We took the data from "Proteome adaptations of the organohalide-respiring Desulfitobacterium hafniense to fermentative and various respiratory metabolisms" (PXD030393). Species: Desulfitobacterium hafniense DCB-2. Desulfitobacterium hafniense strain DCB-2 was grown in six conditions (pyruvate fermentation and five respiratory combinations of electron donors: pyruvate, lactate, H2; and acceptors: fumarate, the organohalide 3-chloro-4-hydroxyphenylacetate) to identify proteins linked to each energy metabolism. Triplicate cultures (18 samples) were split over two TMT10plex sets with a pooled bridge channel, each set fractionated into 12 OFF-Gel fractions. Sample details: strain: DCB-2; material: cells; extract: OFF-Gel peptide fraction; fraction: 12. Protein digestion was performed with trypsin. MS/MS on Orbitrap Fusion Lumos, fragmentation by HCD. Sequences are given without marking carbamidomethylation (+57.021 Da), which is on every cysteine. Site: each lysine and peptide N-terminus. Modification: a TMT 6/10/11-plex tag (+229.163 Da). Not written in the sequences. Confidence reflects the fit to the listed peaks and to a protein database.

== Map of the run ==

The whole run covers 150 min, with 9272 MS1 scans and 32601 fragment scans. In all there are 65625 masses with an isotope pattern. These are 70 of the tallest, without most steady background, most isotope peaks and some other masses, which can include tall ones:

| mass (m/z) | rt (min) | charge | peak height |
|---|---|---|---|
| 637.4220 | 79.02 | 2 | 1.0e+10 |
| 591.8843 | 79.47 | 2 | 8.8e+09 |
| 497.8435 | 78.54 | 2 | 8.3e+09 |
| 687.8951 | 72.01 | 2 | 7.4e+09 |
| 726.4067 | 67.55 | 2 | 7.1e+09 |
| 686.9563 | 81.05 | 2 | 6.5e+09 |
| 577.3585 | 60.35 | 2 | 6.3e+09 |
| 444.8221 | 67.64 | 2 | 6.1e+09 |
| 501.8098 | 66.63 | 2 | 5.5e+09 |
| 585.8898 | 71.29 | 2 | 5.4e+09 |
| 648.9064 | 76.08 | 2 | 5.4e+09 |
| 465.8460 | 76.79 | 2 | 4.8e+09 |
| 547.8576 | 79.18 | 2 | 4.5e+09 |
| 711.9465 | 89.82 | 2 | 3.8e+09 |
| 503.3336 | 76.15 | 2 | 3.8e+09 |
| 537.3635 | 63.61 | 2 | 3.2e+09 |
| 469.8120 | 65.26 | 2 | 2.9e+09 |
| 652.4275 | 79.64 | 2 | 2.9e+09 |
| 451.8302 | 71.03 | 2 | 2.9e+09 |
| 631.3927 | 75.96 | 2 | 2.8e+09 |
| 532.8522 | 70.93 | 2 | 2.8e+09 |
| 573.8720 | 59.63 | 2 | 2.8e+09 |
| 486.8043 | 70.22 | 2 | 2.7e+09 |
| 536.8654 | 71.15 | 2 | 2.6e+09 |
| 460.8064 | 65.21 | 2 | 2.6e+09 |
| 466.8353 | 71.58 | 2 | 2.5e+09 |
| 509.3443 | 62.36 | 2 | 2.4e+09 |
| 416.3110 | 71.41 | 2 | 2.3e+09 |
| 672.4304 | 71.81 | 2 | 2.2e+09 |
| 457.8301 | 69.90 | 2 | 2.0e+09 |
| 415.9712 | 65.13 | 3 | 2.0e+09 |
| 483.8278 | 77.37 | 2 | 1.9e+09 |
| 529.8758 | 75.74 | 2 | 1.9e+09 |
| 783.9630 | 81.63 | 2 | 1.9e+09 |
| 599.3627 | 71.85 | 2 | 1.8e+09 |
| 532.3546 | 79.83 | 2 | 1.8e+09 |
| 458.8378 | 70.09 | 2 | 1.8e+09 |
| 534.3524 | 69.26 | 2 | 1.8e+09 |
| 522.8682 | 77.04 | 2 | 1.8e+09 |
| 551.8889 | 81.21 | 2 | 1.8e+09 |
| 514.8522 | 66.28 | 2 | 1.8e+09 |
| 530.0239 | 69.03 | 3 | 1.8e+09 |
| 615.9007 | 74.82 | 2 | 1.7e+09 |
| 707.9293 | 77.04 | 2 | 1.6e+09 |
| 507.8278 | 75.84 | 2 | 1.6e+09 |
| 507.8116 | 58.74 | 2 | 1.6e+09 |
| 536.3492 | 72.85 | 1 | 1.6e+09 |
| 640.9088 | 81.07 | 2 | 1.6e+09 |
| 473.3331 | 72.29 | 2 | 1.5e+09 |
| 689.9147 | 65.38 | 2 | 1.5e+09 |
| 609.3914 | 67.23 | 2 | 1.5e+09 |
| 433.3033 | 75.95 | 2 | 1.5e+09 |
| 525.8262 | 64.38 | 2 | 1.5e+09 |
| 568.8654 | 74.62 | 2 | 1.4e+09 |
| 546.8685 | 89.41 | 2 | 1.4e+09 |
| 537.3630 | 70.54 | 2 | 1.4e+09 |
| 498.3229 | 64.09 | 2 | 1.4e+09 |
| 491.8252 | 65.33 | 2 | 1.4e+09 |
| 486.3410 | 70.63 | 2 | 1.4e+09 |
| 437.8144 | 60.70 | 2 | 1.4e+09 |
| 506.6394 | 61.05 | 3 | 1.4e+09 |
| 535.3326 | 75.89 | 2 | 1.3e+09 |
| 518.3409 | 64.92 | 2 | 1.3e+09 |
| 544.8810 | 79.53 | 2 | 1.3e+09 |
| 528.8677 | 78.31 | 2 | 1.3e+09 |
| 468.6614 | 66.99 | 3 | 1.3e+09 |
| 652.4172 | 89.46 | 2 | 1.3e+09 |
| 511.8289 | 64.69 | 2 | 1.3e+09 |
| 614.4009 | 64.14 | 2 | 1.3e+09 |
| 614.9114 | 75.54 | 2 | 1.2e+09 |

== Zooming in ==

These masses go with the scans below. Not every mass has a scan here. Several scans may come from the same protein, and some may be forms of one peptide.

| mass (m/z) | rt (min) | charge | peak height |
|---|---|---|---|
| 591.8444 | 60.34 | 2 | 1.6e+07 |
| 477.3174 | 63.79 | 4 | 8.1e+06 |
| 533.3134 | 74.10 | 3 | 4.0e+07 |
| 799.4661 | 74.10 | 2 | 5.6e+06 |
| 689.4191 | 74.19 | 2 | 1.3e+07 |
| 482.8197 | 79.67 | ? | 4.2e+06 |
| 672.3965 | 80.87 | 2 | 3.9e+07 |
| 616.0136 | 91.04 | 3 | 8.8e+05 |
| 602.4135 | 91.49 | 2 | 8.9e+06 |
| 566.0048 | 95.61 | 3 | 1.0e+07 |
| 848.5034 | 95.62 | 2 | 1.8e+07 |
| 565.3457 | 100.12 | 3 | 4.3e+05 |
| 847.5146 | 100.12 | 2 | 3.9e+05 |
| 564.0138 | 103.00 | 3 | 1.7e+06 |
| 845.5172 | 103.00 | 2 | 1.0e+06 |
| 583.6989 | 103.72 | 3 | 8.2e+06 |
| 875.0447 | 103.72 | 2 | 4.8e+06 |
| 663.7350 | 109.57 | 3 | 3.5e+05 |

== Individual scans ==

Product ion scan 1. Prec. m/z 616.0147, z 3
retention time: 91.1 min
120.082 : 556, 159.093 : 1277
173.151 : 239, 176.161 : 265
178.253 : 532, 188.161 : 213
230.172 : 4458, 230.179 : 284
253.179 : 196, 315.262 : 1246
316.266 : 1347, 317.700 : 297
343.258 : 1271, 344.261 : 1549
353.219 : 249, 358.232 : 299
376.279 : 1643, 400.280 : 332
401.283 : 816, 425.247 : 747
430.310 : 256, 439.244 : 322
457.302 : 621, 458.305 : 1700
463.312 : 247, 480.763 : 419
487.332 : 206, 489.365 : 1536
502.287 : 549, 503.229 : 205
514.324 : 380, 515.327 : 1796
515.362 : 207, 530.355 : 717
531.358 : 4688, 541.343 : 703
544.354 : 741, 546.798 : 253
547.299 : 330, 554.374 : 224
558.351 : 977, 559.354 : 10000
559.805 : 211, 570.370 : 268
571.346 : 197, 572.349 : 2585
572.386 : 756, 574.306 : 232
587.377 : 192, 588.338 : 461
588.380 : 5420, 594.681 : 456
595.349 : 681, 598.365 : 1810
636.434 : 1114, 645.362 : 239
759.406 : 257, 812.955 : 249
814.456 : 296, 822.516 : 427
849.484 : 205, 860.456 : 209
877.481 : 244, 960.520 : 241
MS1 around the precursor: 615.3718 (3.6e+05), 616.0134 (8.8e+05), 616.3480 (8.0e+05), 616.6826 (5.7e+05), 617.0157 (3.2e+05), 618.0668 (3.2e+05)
First choice: RFENTM[Oxidation]WFLK (prob. 0.99)
Source protein: Cytochrome bd ubiquinol oxidase subunit I (Dhaf_1310, B8G248)
What each peak is: y1 = 376.279, y2 = 489.365, y3 = 636.434, y4 = 822.516, b5 = 877.481, b5++ = 439.244, b3-NH3 = 645.362, b4-NH3 = 759.406, b5-NH3 = 860.456, b6-CH4SO = 960.520, a5 = 849.484, parent-CH4SO+++ = 594.681, F immonium = 120.082, W immonium = 159.093, whole tag = 230.172

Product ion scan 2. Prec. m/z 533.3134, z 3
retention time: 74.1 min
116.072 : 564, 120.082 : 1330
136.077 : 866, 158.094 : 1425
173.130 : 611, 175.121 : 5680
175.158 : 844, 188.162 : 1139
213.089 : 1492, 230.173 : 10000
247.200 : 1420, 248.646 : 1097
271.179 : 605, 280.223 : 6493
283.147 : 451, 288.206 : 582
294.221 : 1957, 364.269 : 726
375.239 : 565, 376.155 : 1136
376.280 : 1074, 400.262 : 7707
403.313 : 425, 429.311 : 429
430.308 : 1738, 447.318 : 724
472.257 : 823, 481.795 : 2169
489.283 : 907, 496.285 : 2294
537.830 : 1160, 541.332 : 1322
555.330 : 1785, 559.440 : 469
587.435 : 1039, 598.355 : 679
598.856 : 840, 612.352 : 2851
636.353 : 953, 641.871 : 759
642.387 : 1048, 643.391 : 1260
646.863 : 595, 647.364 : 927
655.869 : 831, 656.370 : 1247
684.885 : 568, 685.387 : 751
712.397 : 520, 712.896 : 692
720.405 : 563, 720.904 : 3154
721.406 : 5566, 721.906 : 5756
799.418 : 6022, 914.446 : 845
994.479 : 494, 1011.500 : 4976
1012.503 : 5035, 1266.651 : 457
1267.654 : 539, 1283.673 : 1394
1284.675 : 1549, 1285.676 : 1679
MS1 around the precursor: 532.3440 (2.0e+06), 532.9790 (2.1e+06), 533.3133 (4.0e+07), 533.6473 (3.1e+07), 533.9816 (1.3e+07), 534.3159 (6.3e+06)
First choice: KPDYFNSLR (prob. 0.99)
Source protein: Periplasmic binding protein (Dhaf_0343, B8G1N7)
What each peak is: y1 = 175.121, y2 = 288.206, y3 = 375.239, y4 = 489.283, y5 = 636.353, y6 = 799.418, y7 = 914.446, y8 = 1011.500, b1 = 587.435, b1++ = 294.221, b3++ = 400.262, b4++ = 481.795, b5++ = 555.330, b6++ = 612.352, b7++ = 655.869, y1-NH3 = 158.094, y2-NH3 = 271.179, y4-NH3 = 472.257, y8-NH3 = 994.479, b7-H2O++ = 646.863, a1 = 559.440, int PDY = 376.155, F immonium = 120.082, Y immonium = 136.077, whole tag = 230.173, b7-H2O++ M+1 = 647.364, b7++ M+1 = 656.370, y8 M+1 = 1012.503

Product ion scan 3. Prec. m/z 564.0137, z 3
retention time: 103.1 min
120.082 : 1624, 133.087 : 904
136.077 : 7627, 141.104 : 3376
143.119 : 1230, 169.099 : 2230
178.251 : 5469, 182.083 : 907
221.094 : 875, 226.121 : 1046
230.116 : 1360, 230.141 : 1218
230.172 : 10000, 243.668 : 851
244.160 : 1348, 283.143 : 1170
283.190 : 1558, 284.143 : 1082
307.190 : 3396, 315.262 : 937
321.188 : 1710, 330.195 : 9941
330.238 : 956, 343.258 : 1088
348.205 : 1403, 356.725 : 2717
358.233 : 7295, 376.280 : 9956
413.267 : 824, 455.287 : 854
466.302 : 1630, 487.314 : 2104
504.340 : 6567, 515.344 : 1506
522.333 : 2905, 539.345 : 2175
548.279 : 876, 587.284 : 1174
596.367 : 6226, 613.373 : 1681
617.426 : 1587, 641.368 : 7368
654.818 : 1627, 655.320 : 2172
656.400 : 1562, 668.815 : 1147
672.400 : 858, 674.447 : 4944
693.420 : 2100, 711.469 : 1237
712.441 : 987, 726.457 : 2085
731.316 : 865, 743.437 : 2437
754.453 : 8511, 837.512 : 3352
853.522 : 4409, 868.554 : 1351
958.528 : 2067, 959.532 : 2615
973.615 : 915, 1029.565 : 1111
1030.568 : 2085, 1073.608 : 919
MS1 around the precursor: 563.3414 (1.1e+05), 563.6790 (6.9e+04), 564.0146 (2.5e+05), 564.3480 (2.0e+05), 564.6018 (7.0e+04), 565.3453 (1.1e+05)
First choice: QPWIVYGLQK (prob. 0.99)
Source protein: Cytochrome bd ubiquinol oxidase subunit I (Dhaf_1310, B8G248)
What each peak is: y1 = 376.280, y2 = 504.340, y3 = 617.426, y4 = 674.447, y5 = 837.512, b1 = 358.233, b2 = 455.287, b3 = 641.368, b4 = 754.453, b5 = 853.522, b7 = 1073.608, y2-NH3 = 487.314, y2-NH3++ = 244.160, a1 = 330.238, a3 = 613.373, a4 = 726.457, int YG = 221.094, int PW = 284.143, Y immonium = 136.077, whole tag = 230.172

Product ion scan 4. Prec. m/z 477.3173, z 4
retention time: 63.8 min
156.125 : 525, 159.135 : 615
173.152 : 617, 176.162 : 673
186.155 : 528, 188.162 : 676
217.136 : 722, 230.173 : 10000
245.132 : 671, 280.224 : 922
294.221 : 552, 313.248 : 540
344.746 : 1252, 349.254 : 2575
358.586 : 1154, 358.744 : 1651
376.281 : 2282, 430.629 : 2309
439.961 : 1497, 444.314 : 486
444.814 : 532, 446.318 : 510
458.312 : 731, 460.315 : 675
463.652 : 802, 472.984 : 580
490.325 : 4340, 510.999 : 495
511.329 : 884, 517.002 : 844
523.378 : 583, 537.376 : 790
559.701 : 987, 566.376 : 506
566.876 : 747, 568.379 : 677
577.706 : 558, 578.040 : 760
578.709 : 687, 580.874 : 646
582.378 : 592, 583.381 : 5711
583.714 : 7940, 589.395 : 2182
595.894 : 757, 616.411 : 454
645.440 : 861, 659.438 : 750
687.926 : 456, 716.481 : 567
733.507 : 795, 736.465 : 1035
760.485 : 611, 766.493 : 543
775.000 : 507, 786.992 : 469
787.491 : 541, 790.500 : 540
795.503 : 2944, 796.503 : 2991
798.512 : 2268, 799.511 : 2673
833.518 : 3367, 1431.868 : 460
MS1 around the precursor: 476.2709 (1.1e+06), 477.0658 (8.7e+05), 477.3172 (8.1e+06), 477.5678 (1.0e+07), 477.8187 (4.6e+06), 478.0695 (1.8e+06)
First choice: KEKPFVNK (prob. 0.99)
Source protein: 4Fe-4S ferredoxin, iron-sulphur binding, conserved site (Dhaf_3777, B8FRN3)
What each peak is: y1 = 376.281, y2 = 490.325, y3 = 589.395, y4 = 736.465, y5 = 833.518, y6++ = 595.894, b1++ = 294.221, b2 = 716.481, b2++ = 358.744, b3++ = 537.376, b3+++ = 358.586, b5++ = 659.438, b5+++ = 439.961, b6+++ = 472.984, b7+++ = 510.999, whole tag = 230.173, b7+++ M+1 = 511.329

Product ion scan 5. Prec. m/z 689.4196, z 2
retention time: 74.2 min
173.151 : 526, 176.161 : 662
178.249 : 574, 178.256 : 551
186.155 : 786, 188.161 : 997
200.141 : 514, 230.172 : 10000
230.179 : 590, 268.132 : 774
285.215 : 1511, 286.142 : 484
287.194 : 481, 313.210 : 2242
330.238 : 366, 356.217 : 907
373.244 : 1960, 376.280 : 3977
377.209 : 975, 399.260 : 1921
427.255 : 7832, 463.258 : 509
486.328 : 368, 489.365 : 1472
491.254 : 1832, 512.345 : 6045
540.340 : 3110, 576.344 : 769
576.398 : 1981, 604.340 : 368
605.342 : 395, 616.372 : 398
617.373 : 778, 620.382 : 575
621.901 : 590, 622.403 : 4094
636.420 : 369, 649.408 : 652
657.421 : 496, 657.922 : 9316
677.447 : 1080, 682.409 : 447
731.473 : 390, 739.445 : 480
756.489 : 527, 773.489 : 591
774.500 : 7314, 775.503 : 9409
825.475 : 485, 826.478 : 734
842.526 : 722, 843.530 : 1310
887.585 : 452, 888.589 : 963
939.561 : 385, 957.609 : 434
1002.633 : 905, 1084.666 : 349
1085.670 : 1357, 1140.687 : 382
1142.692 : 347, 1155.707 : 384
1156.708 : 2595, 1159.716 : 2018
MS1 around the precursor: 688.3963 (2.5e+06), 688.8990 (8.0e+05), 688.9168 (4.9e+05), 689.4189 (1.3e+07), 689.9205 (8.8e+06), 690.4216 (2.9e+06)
First choice: M[Oxidation]NIPTSLK (prob. 0.99)
Source protein: Uncharacterized protein (Dhaf_1087, B8FZS3)
What each peak is: y1 = 376.280, y2 = 489.365, y3 = 576.398, y4 = 677.447, y5 = 774.500, y6 = 887.585, b1 = 377.209, b2 = 491.254, b3 = 604.340, y5-H2O = 756.489, b2-CH4SO = 427.255, b3-CH4SO = 540.340, b6-CH4SO = 825.475, a2 = 463.258, a3 = 576.344, parent-CH4SO++ = 657.421, whole tag = 230.172

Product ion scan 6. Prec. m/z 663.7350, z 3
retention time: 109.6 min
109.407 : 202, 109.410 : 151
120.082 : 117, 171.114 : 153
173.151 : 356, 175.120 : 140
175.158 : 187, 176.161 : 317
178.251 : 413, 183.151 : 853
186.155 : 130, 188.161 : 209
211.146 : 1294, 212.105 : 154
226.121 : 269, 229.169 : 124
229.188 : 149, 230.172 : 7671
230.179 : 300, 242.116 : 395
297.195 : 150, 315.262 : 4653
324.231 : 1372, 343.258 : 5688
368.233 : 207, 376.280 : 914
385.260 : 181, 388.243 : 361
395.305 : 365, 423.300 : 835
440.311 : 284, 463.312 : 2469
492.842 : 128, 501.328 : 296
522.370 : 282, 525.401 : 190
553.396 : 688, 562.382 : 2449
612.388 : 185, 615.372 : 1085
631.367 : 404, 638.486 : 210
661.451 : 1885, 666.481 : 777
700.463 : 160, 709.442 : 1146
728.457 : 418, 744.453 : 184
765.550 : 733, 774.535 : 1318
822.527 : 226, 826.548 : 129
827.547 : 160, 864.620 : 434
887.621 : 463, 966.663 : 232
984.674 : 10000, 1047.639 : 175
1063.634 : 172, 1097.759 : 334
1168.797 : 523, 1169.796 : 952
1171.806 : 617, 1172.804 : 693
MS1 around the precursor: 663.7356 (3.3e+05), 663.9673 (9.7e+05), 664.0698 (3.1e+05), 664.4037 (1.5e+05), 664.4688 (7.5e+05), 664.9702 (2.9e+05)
First choice: SAINIPTP[Oxidation]QLPGGIPIR (prob. 0.20) or SAINIP[Oxidation]TPQLPGGIPIR (prob. 0.20)
Source protein: YdjI (Dhaf_3078, B8G040), if the peptide is right
What each peak is, taking the likeliest candidate: y1 = 175.120, y3 = 385.260, y6 = 612.388, y7 = 709.442, y8 = 822.527, y10 = 1063.634, y12++ = 631.367, b2 = 388.243, b3 = 501.328, b4 = 615.372, b5 = 728.457, y3-NH3 = 368.233, a5 = 700.463, whole tag = 230.172

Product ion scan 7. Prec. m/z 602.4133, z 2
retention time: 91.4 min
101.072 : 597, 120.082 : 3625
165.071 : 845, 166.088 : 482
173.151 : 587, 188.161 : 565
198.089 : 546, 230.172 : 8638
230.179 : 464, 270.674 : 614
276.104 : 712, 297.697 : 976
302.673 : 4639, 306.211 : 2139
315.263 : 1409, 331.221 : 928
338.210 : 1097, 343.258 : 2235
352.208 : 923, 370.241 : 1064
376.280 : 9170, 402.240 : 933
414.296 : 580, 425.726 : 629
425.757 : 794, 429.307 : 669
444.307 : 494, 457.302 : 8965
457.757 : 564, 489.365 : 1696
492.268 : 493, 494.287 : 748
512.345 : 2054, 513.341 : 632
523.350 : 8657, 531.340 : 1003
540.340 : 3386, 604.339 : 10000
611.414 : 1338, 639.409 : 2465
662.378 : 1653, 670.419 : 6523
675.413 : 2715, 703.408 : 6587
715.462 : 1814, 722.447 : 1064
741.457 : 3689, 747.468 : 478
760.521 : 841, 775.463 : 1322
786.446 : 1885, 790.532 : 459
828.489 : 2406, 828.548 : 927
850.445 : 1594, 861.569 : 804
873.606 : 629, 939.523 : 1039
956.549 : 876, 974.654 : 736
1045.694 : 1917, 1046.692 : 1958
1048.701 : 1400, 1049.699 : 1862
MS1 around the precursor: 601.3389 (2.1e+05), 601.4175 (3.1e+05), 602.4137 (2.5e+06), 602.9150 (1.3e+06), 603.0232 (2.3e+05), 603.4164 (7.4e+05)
First choice: TLSAILK (prob. 0.50)
Source protein: Uncharacterized protein (Dhaf_1087, B8FZS3), if the peptide is right
What each peak is: y1 = 376.280, y2 = 489.365, y5 = 760.521, y6 = 873.606, b1 = 331.221, b2 = 444.307, b3 = 531.340, b5 = 715.462, b6 = 828.548, whole tag = 230.172
Probably mixed in: INM[Oxidation]VM[Oxidation]QSAFFK (3+), giving b2 = 457.302, y2 = 523.350, b3 = 604.339, y3 = 670.419, b4 = 703.408, y4 = 741.457, y5 = 828.489, b5 = 850.445, y6 = 956.549

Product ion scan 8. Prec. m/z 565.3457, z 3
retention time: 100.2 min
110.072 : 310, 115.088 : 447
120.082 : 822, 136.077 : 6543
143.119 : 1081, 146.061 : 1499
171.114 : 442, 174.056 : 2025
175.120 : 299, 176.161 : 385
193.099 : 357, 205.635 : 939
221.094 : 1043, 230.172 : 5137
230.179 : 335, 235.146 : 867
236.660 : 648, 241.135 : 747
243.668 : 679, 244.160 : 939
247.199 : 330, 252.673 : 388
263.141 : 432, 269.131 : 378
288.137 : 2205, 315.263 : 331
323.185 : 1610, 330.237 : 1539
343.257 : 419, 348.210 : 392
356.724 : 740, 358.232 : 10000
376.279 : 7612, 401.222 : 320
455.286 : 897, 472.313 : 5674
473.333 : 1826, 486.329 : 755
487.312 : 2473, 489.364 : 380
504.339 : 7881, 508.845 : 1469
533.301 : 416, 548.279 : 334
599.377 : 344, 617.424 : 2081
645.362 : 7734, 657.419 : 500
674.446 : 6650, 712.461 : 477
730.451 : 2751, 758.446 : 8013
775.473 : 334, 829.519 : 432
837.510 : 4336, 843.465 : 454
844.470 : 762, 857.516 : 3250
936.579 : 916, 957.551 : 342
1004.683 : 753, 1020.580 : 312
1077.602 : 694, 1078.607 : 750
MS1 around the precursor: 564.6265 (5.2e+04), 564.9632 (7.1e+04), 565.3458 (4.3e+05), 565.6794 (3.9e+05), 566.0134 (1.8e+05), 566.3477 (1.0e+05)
Against scan 3, this peptide measures about 4.00 Da heavier. Shared peaks include that scan's b1, b2, y1, y2, y3, y4 and y5. Shifted by that mass: scan 3's b3 to 645.362, b4 to 758.446, b5 to 857.516, b7 to 1077.602.
First choice: QPW[Trp->Kynurenin]IVYGLQK (prob. 0.90)
Source protein: Cytochrome bd ubiquinol oxidase subunit I (Dhaf_1310, B8G248)
What each peak is: y1 = 376.279, y2 = 504.339, y2++ = 252.673, y3 = 617.424, y4 = 674.446, y5 = 837.510, y6 = 936.579, b1 = 358.232, b2 = 455.286, b3 = 645.362, b4 = 758.446, b5 = 857.516, b6 = 1020.580, b7 = 1077.602, y2-H2O = 486.329, y2-NH3 = 487.312, y2-NH3++ = 244.160, y4-NH3 = 657.419, a1 = 330.237, a4 = 730.451, a5 = 829.519, int GL-CO = 143.119, int GL = 171.114, int YG-CO = 193.099, int YG = 221.094, int VY-CO = 235.146, int VY = 263.141, int PW[Trp->Kynurenin] = 288.137, int PW[Trp->Kynurenin]I = 401.222, Y immonium = 136.077, whole tag = 230.172, b7 M+1 = 1078.607

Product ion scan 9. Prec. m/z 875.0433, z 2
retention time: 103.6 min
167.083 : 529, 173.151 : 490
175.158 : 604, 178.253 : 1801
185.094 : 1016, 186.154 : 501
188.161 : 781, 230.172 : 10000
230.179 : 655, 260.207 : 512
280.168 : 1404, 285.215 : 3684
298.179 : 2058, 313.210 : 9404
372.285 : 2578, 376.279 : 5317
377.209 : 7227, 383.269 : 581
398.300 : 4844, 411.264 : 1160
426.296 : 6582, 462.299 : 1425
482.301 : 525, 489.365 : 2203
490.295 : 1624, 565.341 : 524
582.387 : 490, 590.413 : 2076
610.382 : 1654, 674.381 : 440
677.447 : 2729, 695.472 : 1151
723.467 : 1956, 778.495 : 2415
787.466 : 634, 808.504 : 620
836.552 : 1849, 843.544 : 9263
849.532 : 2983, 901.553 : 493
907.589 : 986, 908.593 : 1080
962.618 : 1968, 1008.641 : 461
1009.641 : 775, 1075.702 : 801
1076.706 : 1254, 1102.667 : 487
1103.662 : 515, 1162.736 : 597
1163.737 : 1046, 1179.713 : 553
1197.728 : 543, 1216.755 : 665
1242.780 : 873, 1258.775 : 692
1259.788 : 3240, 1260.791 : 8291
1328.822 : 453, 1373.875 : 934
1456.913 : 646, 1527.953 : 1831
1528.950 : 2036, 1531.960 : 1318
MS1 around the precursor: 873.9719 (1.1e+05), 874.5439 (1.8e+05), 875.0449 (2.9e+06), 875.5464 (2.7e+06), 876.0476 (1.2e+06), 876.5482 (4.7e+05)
First choice: M[Oxidation]IPSLLATSTLK (prob. 0.99)
Source protein: 3-isopropylmalate dehydrogenase (leuB, Q24XT2)
What each peak is: y1 = 376.279, y2 = 489.365, y3 = 590.413, y4 = 677.447, y5 = 778.495, y6 = 849.532, y7 = 962.618, y8 = 1075.702, y9 = 1162.736, y10 = 1259.788, b1 = 377.209, b2 = 490.295, b4 = 674.381, b5 = 787.466, b2-CH4SO = 426.296, b4-CH4SO = 610.382, b5-CH4SO = 723.467, b6-CH4SO = 836.552, b7-CH4SO = 907.589, b8-CH4SO = 1008.641, a2 = 462.299, int IPS-H2O = 280.168, int IPS = 298.179, int IPSL = 411.264, int PSLLA = 482.301, whole tag = 230.172, b7-CH4SO M+1 = 908.593

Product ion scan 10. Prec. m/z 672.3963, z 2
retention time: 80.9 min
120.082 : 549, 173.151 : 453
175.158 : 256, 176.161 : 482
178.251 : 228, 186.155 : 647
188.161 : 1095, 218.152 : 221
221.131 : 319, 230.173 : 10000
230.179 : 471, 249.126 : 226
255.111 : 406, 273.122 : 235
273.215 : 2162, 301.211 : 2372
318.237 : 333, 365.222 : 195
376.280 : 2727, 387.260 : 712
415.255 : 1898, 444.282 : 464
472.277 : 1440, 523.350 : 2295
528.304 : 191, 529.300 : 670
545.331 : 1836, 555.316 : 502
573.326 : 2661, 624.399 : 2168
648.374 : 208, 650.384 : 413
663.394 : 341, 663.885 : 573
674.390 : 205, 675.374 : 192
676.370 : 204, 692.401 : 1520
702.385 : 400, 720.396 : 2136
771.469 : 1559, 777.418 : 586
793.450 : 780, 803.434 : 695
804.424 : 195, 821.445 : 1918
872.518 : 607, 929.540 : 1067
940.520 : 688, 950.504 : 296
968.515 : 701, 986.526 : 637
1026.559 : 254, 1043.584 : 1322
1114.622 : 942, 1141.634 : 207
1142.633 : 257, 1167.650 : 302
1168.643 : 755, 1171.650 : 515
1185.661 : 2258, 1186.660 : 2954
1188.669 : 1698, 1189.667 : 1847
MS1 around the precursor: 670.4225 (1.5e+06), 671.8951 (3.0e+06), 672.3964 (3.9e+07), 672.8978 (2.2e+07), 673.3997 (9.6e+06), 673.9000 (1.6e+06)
First choice: ANGTFTFK (prob. 0.99)
Source protein: YdjI (Dhaf_3078, B8G040)
What each peak is: y1 = 376.280, y2 = 523.350, y3 = 624.399, y4 = 771.469, y5 = 872.518, y6 = 929.540, y7 = 1043.584, b1 = 301.211, b2 = 415.255, b3 = 472.277, b4 = 573.326, b5 = 720.396, b6 = 821.445, b7 = 968.515, y7-NH3 = 1026.559, b4-H2O = 555.316, b5-H2O = 702.385, b6-H2O = 803.434, b6-NH3 = 804.424, b7-H2O = 950.504, a1 = 273.215, a2 = 387.260, a3 = 444.282, a4 = 545.331, a5 = 692.401, a6 = 793.450, a7 = 940.520, parent-H2O++ = 663.394, parent-NH3++ = 663.885, int TF-CO = 221.131, int TF = 249.126, int NGT-H2O = 255.111, int NGT = 273.122, F immonium = 120.082, whole tag = 230.173

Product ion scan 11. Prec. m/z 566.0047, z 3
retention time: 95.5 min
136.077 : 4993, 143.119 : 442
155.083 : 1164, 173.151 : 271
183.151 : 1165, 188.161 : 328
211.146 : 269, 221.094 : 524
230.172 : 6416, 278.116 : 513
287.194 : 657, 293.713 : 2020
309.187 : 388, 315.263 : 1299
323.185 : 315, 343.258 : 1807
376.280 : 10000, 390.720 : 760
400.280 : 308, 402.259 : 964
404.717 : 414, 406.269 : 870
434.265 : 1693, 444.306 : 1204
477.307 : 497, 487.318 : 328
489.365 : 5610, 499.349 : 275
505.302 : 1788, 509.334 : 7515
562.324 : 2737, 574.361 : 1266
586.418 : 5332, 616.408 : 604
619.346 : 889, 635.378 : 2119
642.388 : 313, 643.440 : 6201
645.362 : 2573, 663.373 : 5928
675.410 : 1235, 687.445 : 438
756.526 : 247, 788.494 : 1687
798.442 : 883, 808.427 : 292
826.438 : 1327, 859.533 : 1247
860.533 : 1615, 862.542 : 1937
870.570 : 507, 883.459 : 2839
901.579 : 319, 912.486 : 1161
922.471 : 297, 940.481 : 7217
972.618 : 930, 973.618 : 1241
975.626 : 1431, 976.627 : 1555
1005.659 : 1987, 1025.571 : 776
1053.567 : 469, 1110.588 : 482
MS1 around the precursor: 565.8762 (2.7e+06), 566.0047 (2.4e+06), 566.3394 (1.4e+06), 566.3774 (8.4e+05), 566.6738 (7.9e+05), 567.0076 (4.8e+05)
First choice: GFAGTYGGLGPLK (prob. 0.99)
Source protein: Periplasmic binding protein (Dhaf_0343, B8G1N7)
What each peak is: y1 = 376.280, y2 = 489.365, y3 = 586.418, y3++ = 293.713, y4 = 643.440, y5 = 756.526, y7 = 870.570, b1 = 287.194, b2 = 434.265, b3 = 505.302, b4 = 562.324, b5 = 663.373, b6 = 826.438, b7 = 883.459, b8 = 940.481, b9 = 1053.567, b10 = 1110.588, b5-H2O = 645.362, b6-H2O = 808.427, b8-H2O = 922.471, a2 = 406.269, a3 = 477.307, a5 = 635.378, a6 = 798.442, a8 = 912.486, a9 = 1025.571, int GP = 155.083, int PL-CO = 183.151, int PL = 211.146, int YG = 221.094, int YGG = 278.116, Y immonium = 136.077, whole tag = 230.172

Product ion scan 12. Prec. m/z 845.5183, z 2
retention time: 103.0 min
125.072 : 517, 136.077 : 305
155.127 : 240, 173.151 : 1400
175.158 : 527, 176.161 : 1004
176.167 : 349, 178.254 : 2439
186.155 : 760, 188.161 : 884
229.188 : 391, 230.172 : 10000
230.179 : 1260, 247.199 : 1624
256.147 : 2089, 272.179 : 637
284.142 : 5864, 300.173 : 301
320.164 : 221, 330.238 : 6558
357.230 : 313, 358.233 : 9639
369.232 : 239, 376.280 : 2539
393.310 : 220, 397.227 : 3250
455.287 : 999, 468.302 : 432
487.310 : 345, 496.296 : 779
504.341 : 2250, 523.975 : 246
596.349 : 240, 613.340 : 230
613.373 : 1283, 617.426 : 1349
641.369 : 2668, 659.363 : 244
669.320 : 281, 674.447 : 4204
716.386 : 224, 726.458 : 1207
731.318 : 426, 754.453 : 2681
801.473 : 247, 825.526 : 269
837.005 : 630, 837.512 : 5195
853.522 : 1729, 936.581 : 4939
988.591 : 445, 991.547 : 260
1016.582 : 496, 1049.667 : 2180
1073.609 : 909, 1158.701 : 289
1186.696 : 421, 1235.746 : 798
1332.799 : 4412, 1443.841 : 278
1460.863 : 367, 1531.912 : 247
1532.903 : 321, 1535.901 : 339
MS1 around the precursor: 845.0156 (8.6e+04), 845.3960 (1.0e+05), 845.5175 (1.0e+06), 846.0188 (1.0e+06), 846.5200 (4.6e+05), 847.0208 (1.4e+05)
Same neutral mass as scan 3, at another charge and at about the same time. Recurring here: scan 3's b4, b5, b7, y1, y2, y3, y4 and y5.
First choice: QPWIVYGLQK (prob. 0.99)
Source protein: Cytochrome bd ubiquinol oxidase subunit I (Dhaf_1310, B8G248)
What each peak is: y1 = 376.280, y2 = 504.341, y3 = 617.426, y4 = 674.447, y5 = 837.512, y6 = 936.581, y7 = 1049.667, y8 = 1235.746, y9 = 1332.799, b1 = 358.233, b2 = 455.287, b3 = 641.369, b4 = 754.453, b5 = 853.522, b6 = 1016.582, b7 = 1073.609, b8 = 1186.696, y2-NH3 = 487.310, a1 = 330.238, a3 = 613.373, a4 = 726.458, a5 = 825.526, a6 = 988.591, a8 = 1158.701, parent-NH3++ = 837.005, int PW-CO = 256.147, int WI-CO = 272.179, int PW = 284.142, int WI = 300.173, int VYG = 320.164, int PWI = 397.227, int PWIV = 496.296, int PWIVY = 659.363, int PWIVYG = 716.386, Y immonium = 136.077, whole tag = 230.172

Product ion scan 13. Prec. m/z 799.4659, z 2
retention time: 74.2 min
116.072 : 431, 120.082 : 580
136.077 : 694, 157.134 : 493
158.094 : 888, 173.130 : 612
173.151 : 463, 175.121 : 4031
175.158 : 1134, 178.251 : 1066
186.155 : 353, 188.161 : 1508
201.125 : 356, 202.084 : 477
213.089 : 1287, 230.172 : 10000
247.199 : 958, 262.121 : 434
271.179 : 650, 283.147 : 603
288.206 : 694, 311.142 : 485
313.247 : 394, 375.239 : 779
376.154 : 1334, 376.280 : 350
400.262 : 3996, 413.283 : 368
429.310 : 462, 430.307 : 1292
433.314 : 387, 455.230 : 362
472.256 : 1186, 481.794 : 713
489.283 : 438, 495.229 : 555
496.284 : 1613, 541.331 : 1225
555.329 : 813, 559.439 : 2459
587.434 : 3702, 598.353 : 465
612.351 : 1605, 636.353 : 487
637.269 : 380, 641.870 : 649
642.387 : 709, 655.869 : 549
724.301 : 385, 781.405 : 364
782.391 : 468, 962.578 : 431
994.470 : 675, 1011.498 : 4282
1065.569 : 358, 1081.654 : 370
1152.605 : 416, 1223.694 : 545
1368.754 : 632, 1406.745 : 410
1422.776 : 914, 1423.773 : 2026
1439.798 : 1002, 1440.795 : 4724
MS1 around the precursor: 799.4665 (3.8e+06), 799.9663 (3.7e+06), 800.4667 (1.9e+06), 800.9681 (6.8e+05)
Same neutral mass as scan 2, at another charge and at about the same time. The peaks in common include that scan's b6++, b7++, y1, y2, y3, y4, y5 and y8.
First choice: KPDYFNSLR (prob. 0.99)
Source protein: Periplasmic binding protein (Dhaf_0343, B8G1N7)
What each peak is: y1 = 175.121, y2 = 288.206, y3 = 375.239, y4 = 489.283, y5 = 636.353, y8 = 1011.498, b1 = 587.434, b4 = 962.578, b4++ = 481.794, b5++ = 555.329, b6 = 1223.694, b6++ = 612.351, b7++ = 655.869, y1-NH3 = 158.094, y2-NH3 = 271.179, y4-NH3 = 472.256, y6-H2O = 781.405, y6-NH3 = 782.391, y8-NH3 = 994.470, a1 = 559.439, int SL-CO = 173.130, int SL = 201.125, int NS = 202.084, int PD = 213.089, int FN = 262.121, int YF-CO = 283.147, int YF = 311.142, int PDY = 376.154, int PDYFN = 637.269, int PDYFNS = 724.301, F immonium = 120.082, Y immonium = 136.077, whole tag = 230.172

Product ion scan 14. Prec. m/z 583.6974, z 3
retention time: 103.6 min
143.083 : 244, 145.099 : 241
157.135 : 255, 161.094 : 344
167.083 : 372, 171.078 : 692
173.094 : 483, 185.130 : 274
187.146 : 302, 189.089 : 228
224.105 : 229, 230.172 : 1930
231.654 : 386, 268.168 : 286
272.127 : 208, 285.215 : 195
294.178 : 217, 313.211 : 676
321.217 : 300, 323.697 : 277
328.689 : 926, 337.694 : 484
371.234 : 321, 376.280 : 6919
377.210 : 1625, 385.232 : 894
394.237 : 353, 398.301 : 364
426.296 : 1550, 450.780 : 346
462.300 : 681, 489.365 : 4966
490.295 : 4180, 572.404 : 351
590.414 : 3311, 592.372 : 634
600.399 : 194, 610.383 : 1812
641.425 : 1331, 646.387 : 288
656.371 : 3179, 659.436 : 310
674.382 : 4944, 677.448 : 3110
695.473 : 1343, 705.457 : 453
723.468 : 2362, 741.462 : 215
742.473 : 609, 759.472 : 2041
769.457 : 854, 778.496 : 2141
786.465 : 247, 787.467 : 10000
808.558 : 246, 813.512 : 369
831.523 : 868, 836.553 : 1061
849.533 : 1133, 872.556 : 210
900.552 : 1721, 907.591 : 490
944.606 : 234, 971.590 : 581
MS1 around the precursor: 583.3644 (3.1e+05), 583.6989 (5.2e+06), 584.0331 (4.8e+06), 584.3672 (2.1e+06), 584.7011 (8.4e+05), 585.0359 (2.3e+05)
The same neutral mass as scan 9, at another charge and at about the same time. The peaks in common include that scan's b4, b5, y1, y2, y3, y4, y5 and y6.
First choice: M[Oxidation]IPSLLATSTLK (prob. 0.99)
Source protein: 3-isopropylmalate dehydrogenase (leuB, Q24XT2)
What each peak is: y1 = 376.280, y2 = 489.365, y3 = 590.414, y4 = 677.448, y5 = 778.496, y6 = 849.533, b1 = 377.210, b2 = 490.295, b4 = 674.382, b5 = 787.467, b6 = 900.552, b7 = 971.590, y3-H2O = 572.404, y4-H2O = 659.436, y6-H2O = 831.523, y7-H2O = 944.606, b2-CH4SO = 426.296, b4-CH4SO = 610.383, b4-H2O = 656.371, b5-CH4SO = 723.468, b5-H2O = 769.457, b6-CH4SO = 836.553, b7-CH4SO = 907.591, a2 = 462.300, a4 = 646.387, a5 = 759.472, a6 = 872.556, int AT-CO = 145.099, int LA-CO = 157.135, int TS-CO = 161.094, int TS-H2O = 171.078, int AT = 173.094, int LA = 185.130, int TS = 189.089, whole tag = 230.172

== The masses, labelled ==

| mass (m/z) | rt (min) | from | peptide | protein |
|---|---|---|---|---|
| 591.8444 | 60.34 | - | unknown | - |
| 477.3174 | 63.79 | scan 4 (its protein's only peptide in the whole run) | KEKPFVNK | 4Fe-4S ferredoxin, iron-sulphur binding, conserved site (B8FRN3) (rests on one peptide) |
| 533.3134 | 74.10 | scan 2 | KPDYFNSLR | Periplasmic binding protein (B8G1N7) |
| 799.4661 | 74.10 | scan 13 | KPDYFNSLR | Periplasmic binding protein (B8G1N7) |
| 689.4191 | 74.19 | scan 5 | M[Oxidation]NIPTSLK | Uncharacterized protein (B8FZS3) |
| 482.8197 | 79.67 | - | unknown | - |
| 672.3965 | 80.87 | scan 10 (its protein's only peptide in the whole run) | ANGTFTFK | YdjI (B8G040) (rests on one peptide) |
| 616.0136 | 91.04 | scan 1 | RFENTM[Oxidation]WFLK | Cytochrome bd ubiquinol oxidase subunit I (B8G248) |
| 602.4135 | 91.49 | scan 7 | TLSAILK (only a guess) | Uncharacterized protein (B8FZS3), if the peptide is right |
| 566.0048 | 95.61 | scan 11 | GFAGTYGGLGPLK | Periplasmic binding protein (B8G1N7) |
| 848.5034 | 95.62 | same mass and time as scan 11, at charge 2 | GFAGTYGGLGPLK | Periplasmic binding protein (B8G1N7) |
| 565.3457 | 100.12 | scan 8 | QPW[Trp->Kynurenin]IVYGLQK | Cytochrome bd ubiquinol oxidase subunit I (B8G248) |
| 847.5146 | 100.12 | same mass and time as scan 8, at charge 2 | QPW[Trp->Kynurenin]IVYGLQK | Cytochrome bd ubiquinol oxidase subunit I (B8G248) |
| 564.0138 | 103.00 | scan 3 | QPWIVYGLQK | Cytochrome bd ubiquinol oxidase subunit I (B8G248) |
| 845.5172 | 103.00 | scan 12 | QPWIVYGLQK | Cytochrome bd ubiquinol oxidase subunit I (B8G248) |
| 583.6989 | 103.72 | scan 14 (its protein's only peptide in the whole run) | M[Oxidation]IPSLLATSTLK | leuB (rests on one peptide) |
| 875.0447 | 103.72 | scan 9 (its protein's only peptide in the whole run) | M[Oxidation]IPSLLATSTLK | leuB (rests on one peptide) |
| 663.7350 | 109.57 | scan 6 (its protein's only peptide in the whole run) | SAINIPTP[Oxidation]QLPGGIPIR (only a guess) | YdjI (B8G040), if the peptide is right (rests on one peptide) |

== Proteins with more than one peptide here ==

- Scans 1, 3, 8 and 12: 2 peptides of Cytochrome bd ubiquinol oxidase subunit I (Dhaf_1310, B8G248). These scans cover residues 355-364 and 389-398 of its 462 residues.
- Scans 2, 11 and 13: 2 peptides of Periplasmic binding protein (Dhaf_0343, B8G1N7). These scans cover residues 226-238 and 287-295 of its 373 residues.